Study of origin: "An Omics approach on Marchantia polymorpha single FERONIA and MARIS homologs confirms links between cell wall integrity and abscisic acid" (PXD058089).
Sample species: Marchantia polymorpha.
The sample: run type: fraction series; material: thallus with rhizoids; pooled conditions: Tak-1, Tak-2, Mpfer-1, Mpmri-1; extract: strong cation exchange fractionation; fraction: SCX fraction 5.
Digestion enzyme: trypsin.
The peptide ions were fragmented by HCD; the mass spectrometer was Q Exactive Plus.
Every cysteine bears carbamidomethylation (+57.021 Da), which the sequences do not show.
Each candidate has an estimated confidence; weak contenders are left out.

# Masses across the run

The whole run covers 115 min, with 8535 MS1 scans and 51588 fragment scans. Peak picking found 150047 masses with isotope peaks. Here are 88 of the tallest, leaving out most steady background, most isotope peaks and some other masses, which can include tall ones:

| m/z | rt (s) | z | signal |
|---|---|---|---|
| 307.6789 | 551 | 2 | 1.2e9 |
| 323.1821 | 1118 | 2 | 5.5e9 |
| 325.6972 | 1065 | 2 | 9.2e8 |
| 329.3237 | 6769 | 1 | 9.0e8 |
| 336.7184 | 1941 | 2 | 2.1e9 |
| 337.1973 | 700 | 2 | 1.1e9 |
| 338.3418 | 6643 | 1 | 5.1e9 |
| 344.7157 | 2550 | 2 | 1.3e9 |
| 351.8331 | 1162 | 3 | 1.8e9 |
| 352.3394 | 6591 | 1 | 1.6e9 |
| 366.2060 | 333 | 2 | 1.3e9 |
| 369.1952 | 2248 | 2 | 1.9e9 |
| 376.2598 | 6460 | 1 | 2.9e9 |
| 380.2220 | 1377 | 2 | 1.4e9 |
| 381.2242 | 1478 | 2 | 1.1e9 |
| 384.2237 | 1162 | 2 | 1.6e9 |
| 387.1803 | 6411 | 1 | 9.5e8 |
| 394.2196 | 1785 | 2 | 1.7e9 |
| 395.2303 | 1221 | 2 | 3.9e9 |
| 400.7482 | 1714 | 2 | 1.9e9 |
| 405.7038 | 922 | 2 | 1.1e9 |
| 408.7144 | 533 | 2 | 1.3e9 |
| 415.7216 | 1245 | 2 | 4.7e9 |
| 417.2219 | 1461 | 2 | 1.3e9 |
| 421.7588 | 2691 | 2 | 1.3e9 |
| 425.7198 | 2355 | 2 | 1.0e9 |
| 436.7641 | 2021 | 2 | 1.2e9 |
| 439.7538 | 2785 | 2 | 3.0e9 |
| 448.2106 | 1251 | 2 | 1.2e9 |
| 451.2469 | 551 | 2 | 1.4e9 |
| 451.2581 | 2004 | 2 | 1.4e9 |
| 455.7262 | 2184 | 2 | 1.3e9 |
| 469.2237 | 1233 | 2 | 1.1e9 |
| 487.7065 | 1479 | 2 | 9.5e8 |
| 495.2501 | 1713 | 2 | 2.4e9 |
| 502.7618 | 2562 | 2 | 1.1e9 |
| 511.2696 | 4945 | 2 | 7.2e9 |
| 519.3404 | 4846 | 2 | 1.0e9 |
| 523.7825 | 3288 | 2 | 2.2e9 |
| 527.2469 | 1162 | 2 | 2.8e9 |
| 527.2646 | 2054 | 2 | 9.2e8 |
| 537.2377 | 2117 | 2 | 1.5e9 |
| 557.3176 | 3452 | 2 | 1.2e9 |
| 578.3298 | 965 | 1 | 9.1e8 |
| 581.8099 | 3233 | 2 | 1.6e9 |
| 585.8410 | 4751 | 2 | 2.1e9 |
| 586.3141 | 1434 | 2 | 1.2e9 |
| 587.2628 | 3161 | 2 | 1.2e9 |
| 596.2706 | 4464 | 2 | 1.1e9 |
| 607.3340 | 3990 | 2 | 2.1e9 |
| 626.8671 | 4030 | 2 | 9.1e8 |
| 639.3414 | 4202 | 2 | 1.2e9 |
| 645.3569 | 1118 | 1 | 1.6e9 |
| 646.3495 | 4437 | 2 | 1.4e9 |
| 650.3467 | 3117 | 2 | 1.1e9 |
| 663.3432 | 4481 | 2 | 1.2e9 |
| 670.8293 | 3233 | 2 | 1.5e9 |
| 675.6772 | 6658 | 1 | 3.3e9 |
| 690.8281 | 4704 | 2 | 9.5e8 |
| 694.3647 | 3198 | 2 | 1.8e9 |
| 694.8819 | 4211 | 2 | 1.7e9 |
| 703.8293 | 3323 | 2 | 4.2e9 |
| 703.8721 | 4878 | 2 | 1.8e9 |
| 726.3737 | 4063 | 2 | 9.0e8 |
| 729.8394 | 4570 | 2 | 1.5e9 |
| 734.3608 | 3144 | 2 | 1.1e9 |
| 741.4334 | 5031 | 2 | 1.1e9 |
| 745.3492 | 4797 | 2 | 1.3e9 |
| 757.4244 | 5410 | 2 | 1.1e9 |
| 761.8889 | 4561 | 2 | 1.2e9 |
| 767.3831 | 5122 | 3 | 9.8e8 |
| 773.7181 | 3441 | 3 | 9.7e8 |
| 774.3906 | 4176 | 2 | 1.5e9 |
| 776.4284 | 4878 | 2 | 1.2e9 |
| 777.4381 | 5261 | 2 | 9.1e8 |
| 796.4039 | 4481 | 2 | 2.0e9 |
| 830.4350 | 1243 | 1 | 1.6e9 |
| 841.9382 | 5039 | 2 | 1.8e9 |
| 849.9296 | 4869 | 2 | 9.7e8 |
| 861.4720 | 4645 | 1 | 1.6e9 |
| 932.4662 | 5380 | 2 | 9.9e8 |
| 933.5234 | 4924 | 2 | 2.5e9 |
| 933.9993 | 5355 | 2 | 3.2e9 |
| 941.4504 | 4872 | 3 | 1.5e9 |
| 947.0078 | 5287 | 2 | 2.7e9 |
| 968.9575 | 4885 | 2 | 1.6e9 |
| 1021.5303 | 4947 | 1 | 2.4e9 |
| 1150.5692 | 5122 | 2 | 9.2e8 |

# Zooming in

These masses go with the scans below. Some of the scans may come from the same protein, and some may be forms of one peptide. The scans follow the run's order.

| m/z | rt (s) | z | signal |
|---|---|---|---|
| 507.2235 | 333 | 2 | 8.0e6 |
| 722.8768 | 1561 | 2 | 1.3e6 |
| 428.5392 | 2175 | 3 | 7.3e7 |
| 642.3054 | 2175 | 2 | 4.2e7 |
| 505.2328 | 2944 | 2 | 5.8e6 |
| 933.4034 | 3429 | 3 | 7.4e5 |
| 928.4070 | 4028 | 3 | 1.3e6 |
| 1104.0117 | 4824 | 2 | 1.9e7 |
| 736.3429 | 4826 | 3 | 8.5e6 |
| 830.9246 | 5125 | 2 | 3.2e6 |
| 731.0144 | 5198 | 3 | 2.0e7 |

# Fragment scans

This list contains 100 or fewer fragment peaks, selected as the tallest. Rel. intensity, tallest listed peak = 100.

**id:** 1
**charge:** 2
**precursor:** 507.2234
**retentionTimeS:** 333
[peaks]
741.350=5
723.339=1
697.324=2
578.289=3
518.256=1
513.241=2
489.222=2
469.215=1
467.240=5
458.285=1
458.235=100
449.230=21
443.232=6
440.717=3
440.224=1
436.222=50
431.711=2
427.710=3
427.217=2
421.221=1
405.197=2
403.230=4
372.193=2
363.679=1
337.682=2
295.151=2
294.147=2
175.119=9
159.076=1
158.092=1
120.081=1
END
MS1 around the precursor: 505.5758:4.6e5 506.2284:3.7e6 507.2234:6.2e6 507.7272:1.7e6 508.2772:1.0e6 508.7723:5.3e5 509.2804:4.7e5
What it could be: unidentified

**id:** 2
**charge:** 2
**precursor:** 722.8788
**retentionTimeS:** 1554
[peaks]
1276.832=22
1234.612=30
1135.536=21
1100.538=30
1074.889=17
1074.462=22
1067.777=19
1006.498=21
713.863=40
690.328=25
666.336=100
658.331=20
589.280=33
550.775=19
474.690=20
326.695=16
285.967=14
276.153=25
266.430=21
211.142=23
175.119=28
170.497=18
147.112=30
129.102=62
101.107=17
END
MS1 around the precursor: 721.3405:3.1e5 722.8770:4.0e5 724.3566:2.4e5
What it could be:
1) LPVETSKPTSEEK [confident, 98%]
Source protein: Uncharacterized protein (AXG93_4461s1100, A0A176WR96)
Assigned peaks:
y(1) 147.11
y(2) 276.15
y(6) 690.33
y(9) 1006.50
y(10) 1135.54
y(11) 1234.61
y(12)++ 666.34
b(2) 211.14
y(1)-H2O 129.10
p-H2O++ 713.86
Imm-K 101.11

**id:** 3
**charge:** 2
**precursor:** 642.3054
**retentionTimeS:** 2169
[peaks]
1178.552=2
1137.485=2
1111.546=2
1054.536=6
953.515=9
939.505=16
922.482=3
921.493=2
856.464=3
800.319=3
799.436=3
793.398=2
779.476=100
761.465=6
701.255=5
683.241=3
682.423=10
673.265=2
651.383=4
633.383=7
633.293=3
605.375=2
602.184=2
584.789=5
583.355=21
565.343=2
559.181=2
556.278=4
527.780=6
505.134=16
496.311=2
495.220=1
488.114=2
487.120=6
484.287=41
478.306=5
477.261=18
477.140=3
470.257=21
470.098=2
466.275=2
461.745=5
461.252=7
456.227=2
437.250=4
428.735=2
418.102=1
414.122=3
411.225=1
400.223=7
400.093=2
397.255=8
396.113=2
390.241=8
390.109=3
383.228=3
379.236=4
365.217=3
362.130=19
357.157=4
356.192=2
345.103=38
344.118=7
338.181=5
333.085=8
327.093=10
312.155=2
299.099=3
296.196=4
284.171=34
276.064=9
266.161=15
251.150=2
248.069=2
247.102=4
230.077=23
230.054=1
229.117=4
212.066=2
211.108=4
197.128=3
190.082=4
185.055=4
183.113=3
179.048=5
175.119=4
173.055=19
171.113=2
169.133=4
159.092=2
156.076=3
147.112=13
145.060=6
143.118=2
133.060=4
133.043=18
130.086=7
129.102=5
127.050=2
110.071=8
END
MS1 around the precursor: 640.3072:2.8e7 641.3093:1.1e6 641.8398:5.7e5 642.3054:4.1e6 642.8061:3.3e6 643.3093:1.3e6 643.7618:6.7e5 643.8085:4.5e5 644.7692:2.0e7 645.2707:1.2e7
What it could be:
1) DGGDCPVVSIHK [confident, 99%]
Source protein: Tubby C-terminal domain-containing protein (AXG93_3040s1160, A0A176VZR2)
Assigned peaks:
y(1) 147.11
y(2) 284.17
y(3) 397.26
y(4) 484.29
y(5) 583.36
y(6) 682.42
y(7) 779.48
y(7)++ 390.24
y(8) 939.51
y(8)++ 470.26
y(9) 1054.54
y(10) 1111.55
y(10)++ 556.28
y(11)++ 584.79
b(2) 173.06
b(3) 230.08
b(4) 345.10
b(5) 505.13
b(6) 602.18
b(7) 701.26
b(8) 800.32
y(1)-H2O 129.10
y(1)-NH3 130.09
y(2)-H2O 266.16
y(4)-H2O 466.28
y(5)-H2O 565.34
y(7)-H2O 761.47
y(8)-H2O 921.49
y(8)-NH3 922.48
y(8)-H2O++ 461.25
y(8)-NH3++ 461.75
b(3)-H2O 212.07
b(4)-H2O 327.09
b(5)-H2O 487.12
b(7)-H2O 683.24
a(2) 145.06
a(5) 477.14
p-H2O++ 633.29
int PV-CO 169.13
int PV 197.13
int DC-CO 248.07
int IH 251.15
int DC 276.06
int PVV 296.20
int GDC 333.09
int SIH 338.18
int CPV 357.16
int PVVS 383.23
int GGDC 390.11
int VSIH 437.25
int CPVV 456.23
int PVVSI 496.31
Imm-H 110.07
Imm-C(cam) 133.04

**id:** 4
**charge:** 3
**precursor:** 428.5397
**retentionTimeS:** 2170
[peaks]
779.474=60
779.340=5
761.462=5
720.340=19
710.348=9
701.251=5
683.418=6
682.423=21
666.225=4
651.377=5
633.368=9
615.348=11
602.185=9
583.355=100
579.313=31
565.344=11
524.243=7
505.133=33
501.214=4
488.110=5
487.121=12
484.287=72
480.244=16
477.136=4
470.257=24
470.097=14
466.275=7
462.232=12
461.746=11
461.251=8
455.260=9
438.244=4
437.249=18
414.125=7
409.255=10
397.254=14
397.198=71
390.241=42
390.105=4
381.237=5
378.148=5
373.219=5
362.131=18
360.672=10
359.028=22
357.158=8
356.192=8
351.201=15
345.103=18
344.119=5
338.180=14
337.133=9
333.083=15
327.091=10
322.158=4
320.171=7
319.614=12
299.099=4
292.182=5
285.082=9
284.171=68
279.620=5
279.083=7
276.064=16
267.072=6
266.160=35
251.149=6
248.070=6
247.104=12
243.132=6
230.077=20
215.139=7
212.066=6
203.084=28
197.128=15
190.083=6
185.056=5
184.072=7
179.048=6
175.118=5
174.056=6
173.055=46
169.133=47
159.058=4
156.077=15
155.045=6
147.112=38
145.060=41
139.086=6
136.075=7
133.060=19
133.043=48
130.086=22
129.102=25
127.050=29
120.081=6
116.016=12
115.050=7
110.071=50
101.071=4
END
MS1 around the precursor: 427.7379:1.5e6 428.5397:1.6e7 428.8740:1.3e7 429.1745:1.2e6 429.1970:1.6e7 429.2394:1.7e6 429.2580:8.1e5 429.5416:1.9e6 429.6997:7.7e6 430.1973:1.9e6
Same neutral mass as scan 3, at another charge and at about the same time. The peaks in common include scan 3's y(2), y(3), y(4), y(5), y(6), y(7), y(7)++ and y(8)++.
What it could be:
1) DGGDCPVVSIHK [confident, 99%]
Source protein: Tubby C-terminal domain-containing protein (AXG93_3040s1160, A0A176VZR2)
Assigned peaks:
y(1) 147.11
y(2) 284.17
y(3) 397.25
y(4) 484.29
y(5) 583.36
y(5)++ 292.18
y(6) 682.42
y(7) 779.47
y(7)++ 390.24
y(8)++ 470.26
b(2) 173.06
b(3) 230.08
b(4) 345.10
b(5) 505.13
b(6) 602.19
b(7) 701.25
y(1)-H2O 129.10
y(1)-NH3 130.09
y(2)-H2O 266.16
y(4)-H2O 466.28
y(5)-H2O 565.34
y(7)-H2O 761.46
y(7)-H2O++ 381.24
y(8)-H2O++ 461.25
y(8)-NH3++ 461.75
b(2)-H2O 155.05
b(3)-H2O 212.07
b(4)-H2O 327.09
b(5)-H2O 487.12
a(2) 145.06
a(5) 477.14
int GG 115.05
int PV-CO 169.13
int PV 197.13
int DC-CO 248.07
int IH 251.15
int DC 276.06
int SIH-H2O 320.17
int GDC 333.08
int SIH 338.18
int CPV 357.16
int GGDC 390.11
int VSIH 437.25
int PVVSIH 633.37
Imm-H 110.07
Imm-C(cam) 133.04
Looks chimeric with: M[Oxidation]MVEGFK (2+), giving b(2) 279.08, y(3) 351.20, b(3) 378.15, y(4) 480.24, y(5) 579.31, y(6) 710.35

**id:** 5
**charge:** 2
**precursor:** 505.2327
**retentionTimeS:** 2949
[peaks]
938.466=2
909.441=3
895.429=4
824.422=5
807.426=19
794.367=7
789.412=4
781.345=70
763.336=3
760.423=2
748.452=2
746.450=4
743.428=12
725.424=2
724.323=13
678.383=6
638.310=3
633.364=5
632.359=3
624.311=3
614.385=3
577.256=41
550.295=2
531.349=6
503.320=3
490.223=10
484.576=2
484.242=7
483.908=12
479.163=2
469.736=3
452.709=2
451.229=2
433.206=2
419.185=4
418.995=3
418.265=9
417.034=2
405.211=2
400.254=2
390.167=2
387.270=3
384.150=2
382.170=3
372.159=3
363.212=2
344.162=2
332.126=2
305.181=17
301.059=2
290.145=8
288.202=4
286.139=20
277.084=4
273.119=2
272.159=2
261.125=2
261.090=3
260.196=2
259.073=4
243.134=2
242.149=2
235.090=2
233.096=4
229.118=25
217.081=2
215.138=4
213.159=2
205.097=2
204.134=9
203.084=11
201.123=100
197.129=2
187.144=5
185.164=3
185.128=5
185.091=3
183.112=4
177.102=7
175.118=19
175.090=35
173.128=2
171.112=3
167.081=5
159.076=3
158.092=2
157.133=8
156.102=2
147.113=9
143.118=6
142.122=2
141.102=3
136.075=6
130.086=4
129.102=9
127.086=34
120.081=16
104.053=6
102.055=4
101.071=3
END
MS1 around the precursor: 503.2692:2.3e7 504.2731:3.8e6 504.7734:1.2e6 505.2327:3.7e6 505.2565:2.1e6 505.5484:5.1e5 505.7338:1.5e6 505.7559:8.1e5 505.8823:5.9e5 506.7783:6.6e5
What it could be:
1) DLGFSAEDR [confident, 99%]
Source protein: Adenylyl-sulfate kinase (AXG93_1774s1240, A0A176W1S9)
Assigned peaks:
y(1) 175.12
y(2) 290.15
y(3) 419.19
y(4) 490.22
y(5) 577.26
y(6) 724.32
y(7) 781.35
b(2) 229.12
b(3) 286.14
b(4) 433.21
y(1)-NH3 158.09
y(2)-NH3 273.12
y(7)-H2O 763.34
y(7)-H2O++ 382.17
a(2) 201.12
a(4) 405.21
int LG-CO 143.12
int SA 159.08
int LG 171.11
int GF-CO 177.10
int GF 205.10
Imm-E 102.06
Imm-F 120.08

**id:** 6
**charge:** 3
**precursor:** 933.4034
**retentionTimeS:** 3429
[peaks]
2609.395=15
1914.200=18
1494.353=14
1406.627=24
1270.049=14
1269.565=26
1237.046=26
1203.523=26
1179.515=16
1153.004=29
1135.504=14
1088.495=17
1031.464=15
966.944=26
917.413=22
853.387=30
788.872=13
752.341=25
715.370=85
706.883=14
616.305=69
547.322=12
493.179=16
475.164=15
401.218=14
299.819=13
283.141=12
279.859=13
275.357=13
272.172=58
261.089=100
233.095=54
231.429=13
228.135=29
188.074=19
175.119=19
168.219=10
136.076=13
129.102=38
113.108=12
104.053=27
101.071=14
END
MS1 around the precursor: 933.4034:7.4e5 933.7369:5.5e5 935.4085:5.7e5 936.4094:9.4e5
What it could be:
1) MEMTENEVEEKQDEM[Oxidation]NVVSQEPR as its M+1 isotope [confident, 99%]
Source protein: Uncharacterized protein (AXG93_4461s1100, A0A176WR96)
Assigned peaks:
y(1) 175.12
y(2) 272.17
y(3) 401.22
y(5) 616.31
y(6) 715.37
y(15)++ 917.41
y(16)++ 966.94
y(17)++ 1031.46
y(18)++ 1088.50
y(19)++ 1153.00
y(20)++ 1203.52
b(2) 261.09
b(4) 493.18
b(4)-H2O 475.16
a(2) 233.10
Imm-Q 101.07
Imm-M 104.05

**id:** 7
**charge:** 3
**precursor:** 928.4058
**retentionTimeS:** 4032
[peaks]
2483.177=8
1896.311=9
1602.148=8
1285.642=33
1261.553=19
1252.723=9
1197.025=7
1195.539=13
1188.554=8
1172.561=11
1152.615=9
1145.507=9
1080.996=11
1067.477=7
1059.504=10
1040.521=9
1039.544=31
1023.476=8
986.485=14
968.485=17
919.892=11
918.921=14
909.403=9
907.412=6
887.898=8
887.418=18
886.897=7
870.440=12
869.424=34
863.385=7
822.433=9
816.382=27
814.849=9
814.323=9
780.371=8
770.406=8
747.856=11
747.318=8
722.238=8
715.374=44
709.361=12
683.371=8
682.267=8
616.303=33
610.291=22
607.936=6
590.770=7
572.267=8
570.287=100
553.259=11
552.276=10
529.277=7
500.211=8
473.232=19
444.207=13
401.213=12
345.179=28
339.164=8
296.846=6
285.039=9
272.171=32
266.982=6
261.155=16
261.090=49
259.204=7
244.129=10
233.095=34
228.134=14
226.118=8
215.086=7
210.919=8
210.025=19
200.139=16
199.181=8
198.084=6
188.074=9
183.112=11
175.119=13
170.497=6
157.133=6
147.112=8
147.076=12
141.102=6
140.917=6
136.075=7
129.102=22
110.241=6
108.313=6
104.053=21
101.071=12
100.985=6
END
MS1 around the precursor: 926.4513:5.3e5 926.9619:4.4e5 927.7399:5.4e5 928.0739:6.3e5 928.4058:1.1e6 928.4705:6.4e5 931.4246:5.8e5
What it could be:
1) MEMTEN[Deamidated]EVEEKQDEMNVVSQEPR as its M+1 isotope [likely, 65%]
2) MEMTENEVEEKQDEMNVVSQEPR as its M+2 isotope [unlikely, 25%]
Source protein: Uncharacterized protein (AXG93_4461s1100, A0A176WR96)
Assigned peaks for the first candidate:
y(1) 175.12
y(2) 272.17
y(3) 401.21
y(4) 529.28
y(5) 616.30
y(6) 715.37
y(9) 1059.50
y(10) 1188.55
y(13)++ 780.37
y(15)++ 909.40
y(17)++ 1023.48
y(18)++ 1081.00
y(19)++ 1145.51
y(21)++ 1261.55
b(2) 261.09
a(2) 233.10
int VSQE 444.21
Imm-Q 101.07
Imm-M 104.05

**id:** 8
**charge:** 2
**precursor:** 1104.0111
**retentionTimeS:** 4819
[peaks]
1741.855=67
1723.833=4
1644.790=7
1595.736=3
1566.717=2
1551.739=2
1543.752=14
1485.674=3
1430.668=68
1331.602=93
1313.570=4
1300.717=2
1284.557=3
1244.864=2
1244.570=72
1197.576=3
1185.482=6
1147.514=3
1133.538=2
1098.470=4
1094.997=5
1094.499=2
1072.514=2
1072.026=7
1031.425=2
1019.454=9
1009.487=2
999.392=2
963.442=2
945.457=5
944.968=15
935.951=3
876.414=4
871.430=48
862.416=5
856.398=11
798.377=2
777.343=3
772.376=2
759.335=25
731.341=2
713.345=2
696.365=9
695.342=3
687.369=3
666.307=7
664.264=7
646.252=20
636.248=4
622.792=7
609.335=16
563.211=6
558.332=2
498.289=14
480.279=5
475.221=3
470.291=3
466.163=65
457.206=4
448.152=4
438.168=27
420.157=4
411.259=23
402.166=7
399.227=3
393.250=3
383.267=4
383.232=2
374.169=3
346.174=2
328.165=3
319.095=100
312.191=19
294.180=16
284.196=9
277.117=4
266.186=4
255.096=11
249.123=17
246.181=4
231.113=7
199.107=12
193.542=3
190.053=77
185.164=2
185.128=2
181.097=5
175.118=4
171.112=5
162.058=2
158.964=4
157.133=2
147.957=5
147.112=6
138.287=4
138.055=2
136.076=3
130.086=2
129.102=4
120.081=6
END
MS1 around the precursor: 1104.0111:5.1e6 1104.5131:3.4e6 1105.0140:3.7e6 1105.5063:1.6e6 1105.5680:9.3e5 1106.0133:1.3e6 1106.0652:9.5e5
What it could be:
1) [Acetyl]-M[Oxidation]EFPTIVSPQYCSPEHVK [confident, 99%]
Source protein: Tubby C-terminal domain-containing protein (AXG93_3040s1160, A0A176VZR2)
Assigned peaks:
y(1) 147.11
y(2) 246.18
y(5) 609.34
y(6) 696.37
y(7) 856.40
y(8) 1019.45
y(9) 1147.51
y(10) 1244.57
y(10)++ 622.79
y(11) 1331.60
y(11)++ 666.31
y(12) 1430.67
y(13) 1543.75
y(13)++ 772.38
y(14) 1644.79
y(15) 1741.86
y(15)++ 871.43
y(16)++ 944.97
y(17)++ 1009.49
b(1) 190.05
b(2) 319.10
b(3) 466.16
b(4) 563.21
b(5) 664.26
b(6) 777.34
b(7) 876.41
b(8) 963.44
y(1)-H2O 129.10
y(1)-NH3 130.09
y(15)-H2O 1723.83
y(15)-H2O++ 862.42
y(16)-H2O++ 935.95
b(2)-CH4SO 255.10
b(3)-CH4SO 402.17
b(3)-H2O 448.15
b(5)-H2O 646.25
b(6)-CH4SO 713.35
b(6)-H2O 759.34
a(1) 162.06
a(3) 438.17
p-H2O++ 1095.00
int PT-CO 171.11
int PT-H2O 181.10
int PT 199.11
int EF-CO 249.12
int EF 277.12
int PTI-H2O 294.18
int PTI 312.19
int FPT-H2O 328.17
int FPT 346.17
int EFP 374.17
int PTIV 411.26
int EFPT 475.22
int PTIVS 498.29
Imm-F 120.08
Imm-Y 136.08

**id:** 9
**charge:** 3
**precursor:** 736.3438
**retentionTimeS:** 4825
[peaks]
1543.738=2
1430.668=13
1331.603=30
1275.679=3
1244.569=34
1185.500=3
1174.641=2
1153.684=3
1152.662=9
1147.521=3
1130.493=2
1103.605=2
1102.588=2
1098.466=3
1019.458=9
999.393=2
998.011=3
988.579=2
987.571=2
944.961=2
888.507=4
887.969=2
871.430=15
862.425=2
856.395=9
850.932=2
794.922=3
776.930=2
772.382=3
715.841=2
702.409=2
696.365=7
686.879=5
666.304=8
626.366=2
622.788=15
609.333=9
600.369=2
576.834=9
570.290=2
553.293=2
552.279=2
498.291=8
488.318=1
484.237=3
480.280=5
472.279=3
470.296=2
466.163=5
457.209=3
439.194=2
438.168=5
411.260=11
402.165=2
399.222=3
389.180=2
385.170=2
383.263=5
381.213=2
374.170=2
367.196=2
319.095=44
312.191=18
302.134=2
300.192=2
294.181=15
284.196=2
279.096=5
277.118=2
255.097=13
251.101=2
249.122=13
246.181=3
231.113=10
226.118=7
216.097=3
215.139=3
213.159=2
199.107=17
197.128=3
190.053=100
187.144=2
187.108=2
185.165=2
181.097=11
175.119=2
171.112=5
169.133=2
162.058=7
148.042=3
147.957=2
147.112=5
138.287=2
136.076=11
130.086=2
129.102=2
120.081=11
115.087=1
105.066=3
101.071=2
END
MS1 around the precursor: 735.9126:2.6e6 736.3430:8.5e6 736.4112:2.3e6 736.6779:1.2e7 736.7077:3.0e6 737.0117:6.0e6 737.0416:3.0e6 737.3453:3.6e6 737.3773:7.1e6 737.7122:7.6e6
The same neutral mass as scan 8, in a different charge state and at about the same time. Shared peaks include that scan's y(10), y(10)++, y(11), y(11)++, y(12), y(13)++, y(15)++ and y(16)++.
What it could be:
1) [Acetyl]-M[Oxidation]EFPTIVSPQYCSPEHVK [confident, 99%]
Source protein: Tubby C-terminal domain-containing protein (AXG93_3040s1160, A0A176VZR2)
Assigned peaks:
y(1) 147.11
y(2) 246.18
y(5) 609.33
y(6) 696.37
y(7) 856.40
y(8) 1019.46
y(9) 1147.52
y(10) 1244.57
y(10)++ 622.79
y(11) 1331.60
y(11)++ 666.30
y(12) 1430.67
y(12)++ 715.84
y(13)++ 772.38
y(15)++ 871.43
y(16)++ 944.96
b(1) 190.05
b(2) 319.10
b(3) 466.16
y(1)-H2O 129.10
y(1)-NH3 130.09
y(9)-NH3 1130.49
y(15)-H2O++ 862.43
b(2)-CH4SO 255.10
b(3)-CH4SO 402.17
a(1) 162.06
a(3) 438.17
int PT-CO 171.11
int PT-H2O 181.10
int IV-CO 185.17
int VS 187.11
int TI-CO 187.14
int PT 199.11
int IV 213.16
int TI 215.14
int PQ 226.12
int EF-CO 249.12
int EF 277.12
int PTI-H2O 294.18
int IVS 300.19
int PTI 312.19
int EFP 374.17
int PQY 389.18
int PTIV 411.26
int PTIVS 498.29
Imm-Q 101.07
Imm-F 120.08
Imm-Y 136.08
Looks chimeric with: VPTADVSVVDLTVR (2+), giving y(1) 175.12, b(2) 197.13, b(5) 484.24, y(4) 488.32, y(6) 702.41, y(8) 888.51

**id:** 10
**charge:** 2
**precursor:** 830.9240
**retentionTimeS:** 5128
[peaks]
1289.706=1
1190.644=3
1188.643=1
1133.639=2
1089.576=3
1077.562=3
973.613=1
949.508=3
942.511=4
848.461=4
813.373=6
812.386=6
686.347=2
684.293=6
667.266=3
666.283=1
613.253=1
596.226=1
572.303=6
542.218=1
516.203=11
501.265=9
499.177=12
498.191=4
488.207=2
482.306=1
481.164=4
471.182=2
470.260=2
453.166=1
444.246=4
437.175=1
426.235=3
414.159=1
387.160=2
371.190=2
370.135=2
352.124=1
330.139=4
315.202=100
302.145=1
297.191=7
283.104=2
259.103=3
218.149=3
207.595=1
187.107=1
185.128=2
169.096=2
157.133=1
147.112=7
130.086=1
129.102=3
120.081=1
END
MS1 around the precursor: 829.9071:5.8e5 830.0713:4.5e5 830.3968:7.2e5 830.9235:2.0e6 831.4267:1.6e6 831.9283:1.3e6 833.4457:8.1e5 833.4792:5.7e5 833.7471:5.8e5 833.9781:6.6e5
What it could be:
1) ENGATVFPDLIEVEK [probable, 85%]
2) other [unlikely, 15%]
Source protein: Haloacid dehalogenase-like hydrolase domain-containing protein 3 (AXG93_2584s1240, A0A176VGQ8)
Assigned peaks:
y(1) 147.11
y(8) 942.51
y(9) 1089.58
y(10) 1188.64
y(11) 1289.71
y(1)-H2O 129.10
y(1)-NH3 130.09
b(3)-H2O 283.10
Imm-F 120.08
Looks chimeric with: ALADVLQTPQFSTLR (2+), giving b(2) 185.13, b(4) 371.19, b(5) 470.26, y(7) 848.46, y(8) 949.51, y(9) 1077.56, y(10) 1190.64

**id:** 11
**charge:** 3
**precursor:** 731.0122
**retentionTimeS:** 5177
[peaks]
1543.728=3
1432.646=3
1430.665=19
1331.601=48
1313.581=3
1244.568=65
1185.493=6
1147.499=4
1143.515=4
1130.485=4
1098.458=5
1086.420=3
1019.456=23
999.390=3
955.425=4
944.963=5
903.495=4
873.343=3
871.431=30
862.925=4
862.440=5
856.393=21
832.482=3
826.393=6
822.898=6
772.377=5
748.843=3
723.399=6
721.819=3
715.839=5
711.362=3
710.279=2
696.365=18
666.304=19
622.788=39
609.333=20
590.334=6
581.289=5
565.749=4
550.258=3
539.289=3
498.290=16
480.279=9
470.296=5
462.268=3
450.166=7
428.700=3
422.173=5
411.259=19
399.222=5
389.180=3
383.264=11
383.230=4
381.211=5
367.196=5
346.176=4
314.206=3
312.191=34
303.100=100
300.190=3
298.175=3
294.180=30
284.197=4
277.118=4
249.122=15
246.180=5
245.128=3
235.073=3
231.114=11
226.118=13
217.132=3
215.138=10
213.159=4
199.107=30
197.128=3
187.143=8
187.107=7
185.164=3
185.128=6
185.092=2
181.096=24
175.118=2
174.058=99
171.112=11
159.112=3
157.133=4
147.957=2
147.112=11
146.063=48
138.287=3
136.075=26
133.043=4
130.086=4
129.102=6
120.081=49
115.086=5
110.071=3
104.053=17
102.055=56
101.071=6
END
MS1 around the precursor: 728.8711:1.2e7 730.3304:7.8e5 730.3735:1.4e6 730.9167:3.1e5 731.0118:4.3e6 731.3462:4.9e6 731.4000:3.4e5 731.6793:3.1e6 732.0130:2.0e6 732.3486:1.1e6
Against scan 8, the neutral mass is about 15.99 Da lighter. Recurring here: that scan's y(10), y(10)++, y(11), y(11)++, y(12), y(13)++, y(15)++ and y(16)++. Moved by the same mass: scan 8's b(1) to 174.06, b(2) to 303.10, b(3) to 450.17.
What it could be:
1) [Acetyl]-MEFPTIVSPQYCSPEHVK [confident, 99%]
Source protein: Tubby C-terminal domain-containing protein (AXG93_3040s1160, A0A176VZR2)
Assigned peaks:
y(1) 147.11
y(2) 246.18
y(5) 609.33
y(6) 696.37
y(7) 856.39
y(7)++ 428.70
y(8) 1019.46
y(10) 1244.57
y(10)++ 622.79
y(11) 1331.60
y(11)++ 666.30
y(12) 1430.67
y(12)++ 715.84
y(13)++ 772.38
y(14)++ 822.90
y(15)++ 871.43
y(15)+++ 581.29
y(16)++ 944.96
b(1) 174.06
b(2) 303.10
b(3) 450.17
y(1)-H2O 129.10
y(1)-NH3 130.09
y(9)-NH3 1130.49
y(9)-NH3++ 565.75
y(11)-H2O 1313.58
a(1) 146.06
a(3) 422.17
int VS-CO 159.11
int PT-CO 171.11
int PT-H2O 181.10
int SP 185.09
int IV-CO 185.16
int VS 187.11
int TI-CO 187.14
int TI-H2O 197.13
int PT 199.11
int IV 213.16
int TI 215.14
int FP-CO 217.13
int PQ 226.12
int FP 245.13
int EF-CO 249.12
int EF 277.12
int PTI-H2O 294.18
int IVS 300.19
int PTI 312.19
int TIV 314.21
int FPT 346.18
int PQY 389.18
int PTIV 411.26
int PTIVS 498.29
Imm-Q 101.07
Imm-E 102.06
Imm-M 104.05
Imm-H 110.07
Imm-F 120.08
Imm-C(cam) 133.04
Imm-Y 136.08

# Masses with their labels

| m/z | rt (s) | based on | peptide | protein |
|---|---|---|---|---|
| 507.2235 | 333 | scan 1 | unassigned | - |
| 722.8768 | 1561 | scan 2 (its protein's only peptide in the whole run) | LPVETSKPTSEEK | Uncharacterized protein (A0A176WR96) (rests on one peptide) |
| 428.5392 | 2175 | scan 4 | DGGDCPVVSIHK | Tubby C-terminal domain-containing protein (A0A176VZR2) |
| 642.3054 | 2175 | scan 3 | DGGDCPVVSIHK | Tubby C-terminal domain-containing protein (A0A176VZR2) |
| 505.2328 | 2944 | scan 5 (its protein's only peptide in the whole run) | DLGFSAEDR | Adenylyl-sulfate kinase (A0A176W1S9) (rests on one peptide) |
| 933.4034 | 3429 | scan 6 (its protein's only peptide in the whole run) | MEMTENEVEEKQDEM[Oxidation]NVVSQEPR as its M+1 isotope | Uncharacterized protein (A0A176WR96) (rests on one peptide) |
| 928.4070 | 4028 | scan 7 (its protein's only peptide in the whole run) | MEMTEN[Deamidated]EVEEKQDEMNVVSQEPR as its M+1 isotope (uncertain) | Uncharacterized protein (A0A176WR96) (rests on one peptide) |
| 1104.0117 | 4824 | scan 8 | [Acetyl]-M[Oxidation]EFPTIVSPQYCSPEHVK | Tubby C-terminal domain-containing protein (A0A176VZR2) |
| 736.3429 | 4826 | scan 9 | [Acetyl]-M[Oxidation]EFPTIVSPQYCSPEHVK | Tubby C-terminal domain-containing protein (A0A176VZR2) |
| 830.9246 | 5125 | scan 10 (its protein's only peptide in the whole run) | ENGATVFPDLIEVEK | Haloacid dehalogenase-like hydrolase domain-containing protein 3 (A0A176VGQ8) (rests on one peptide) |
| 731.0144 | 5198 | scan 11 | [Acetyl]-MEFPTIVSPQYCSPEHVK | Tubby C-terminal domain-containing protein (A0A176VZR2) |

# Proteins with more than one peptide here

- Scans 2, 6 and 7: 2 peptides of Uncharacterized protein (AXG93_4461s1100, A0A176WR96). These scans cover residues 4-26 and 174-186 of its 268 residues.
- Scans 3, 4, 8, 9 and 11: 2 peptides of Tubby C-terminal domain-containing protein (AXG93_3040s1160, A0A176VZR2). These scans cover residues 1-18 and 61-72 of its 203 residues.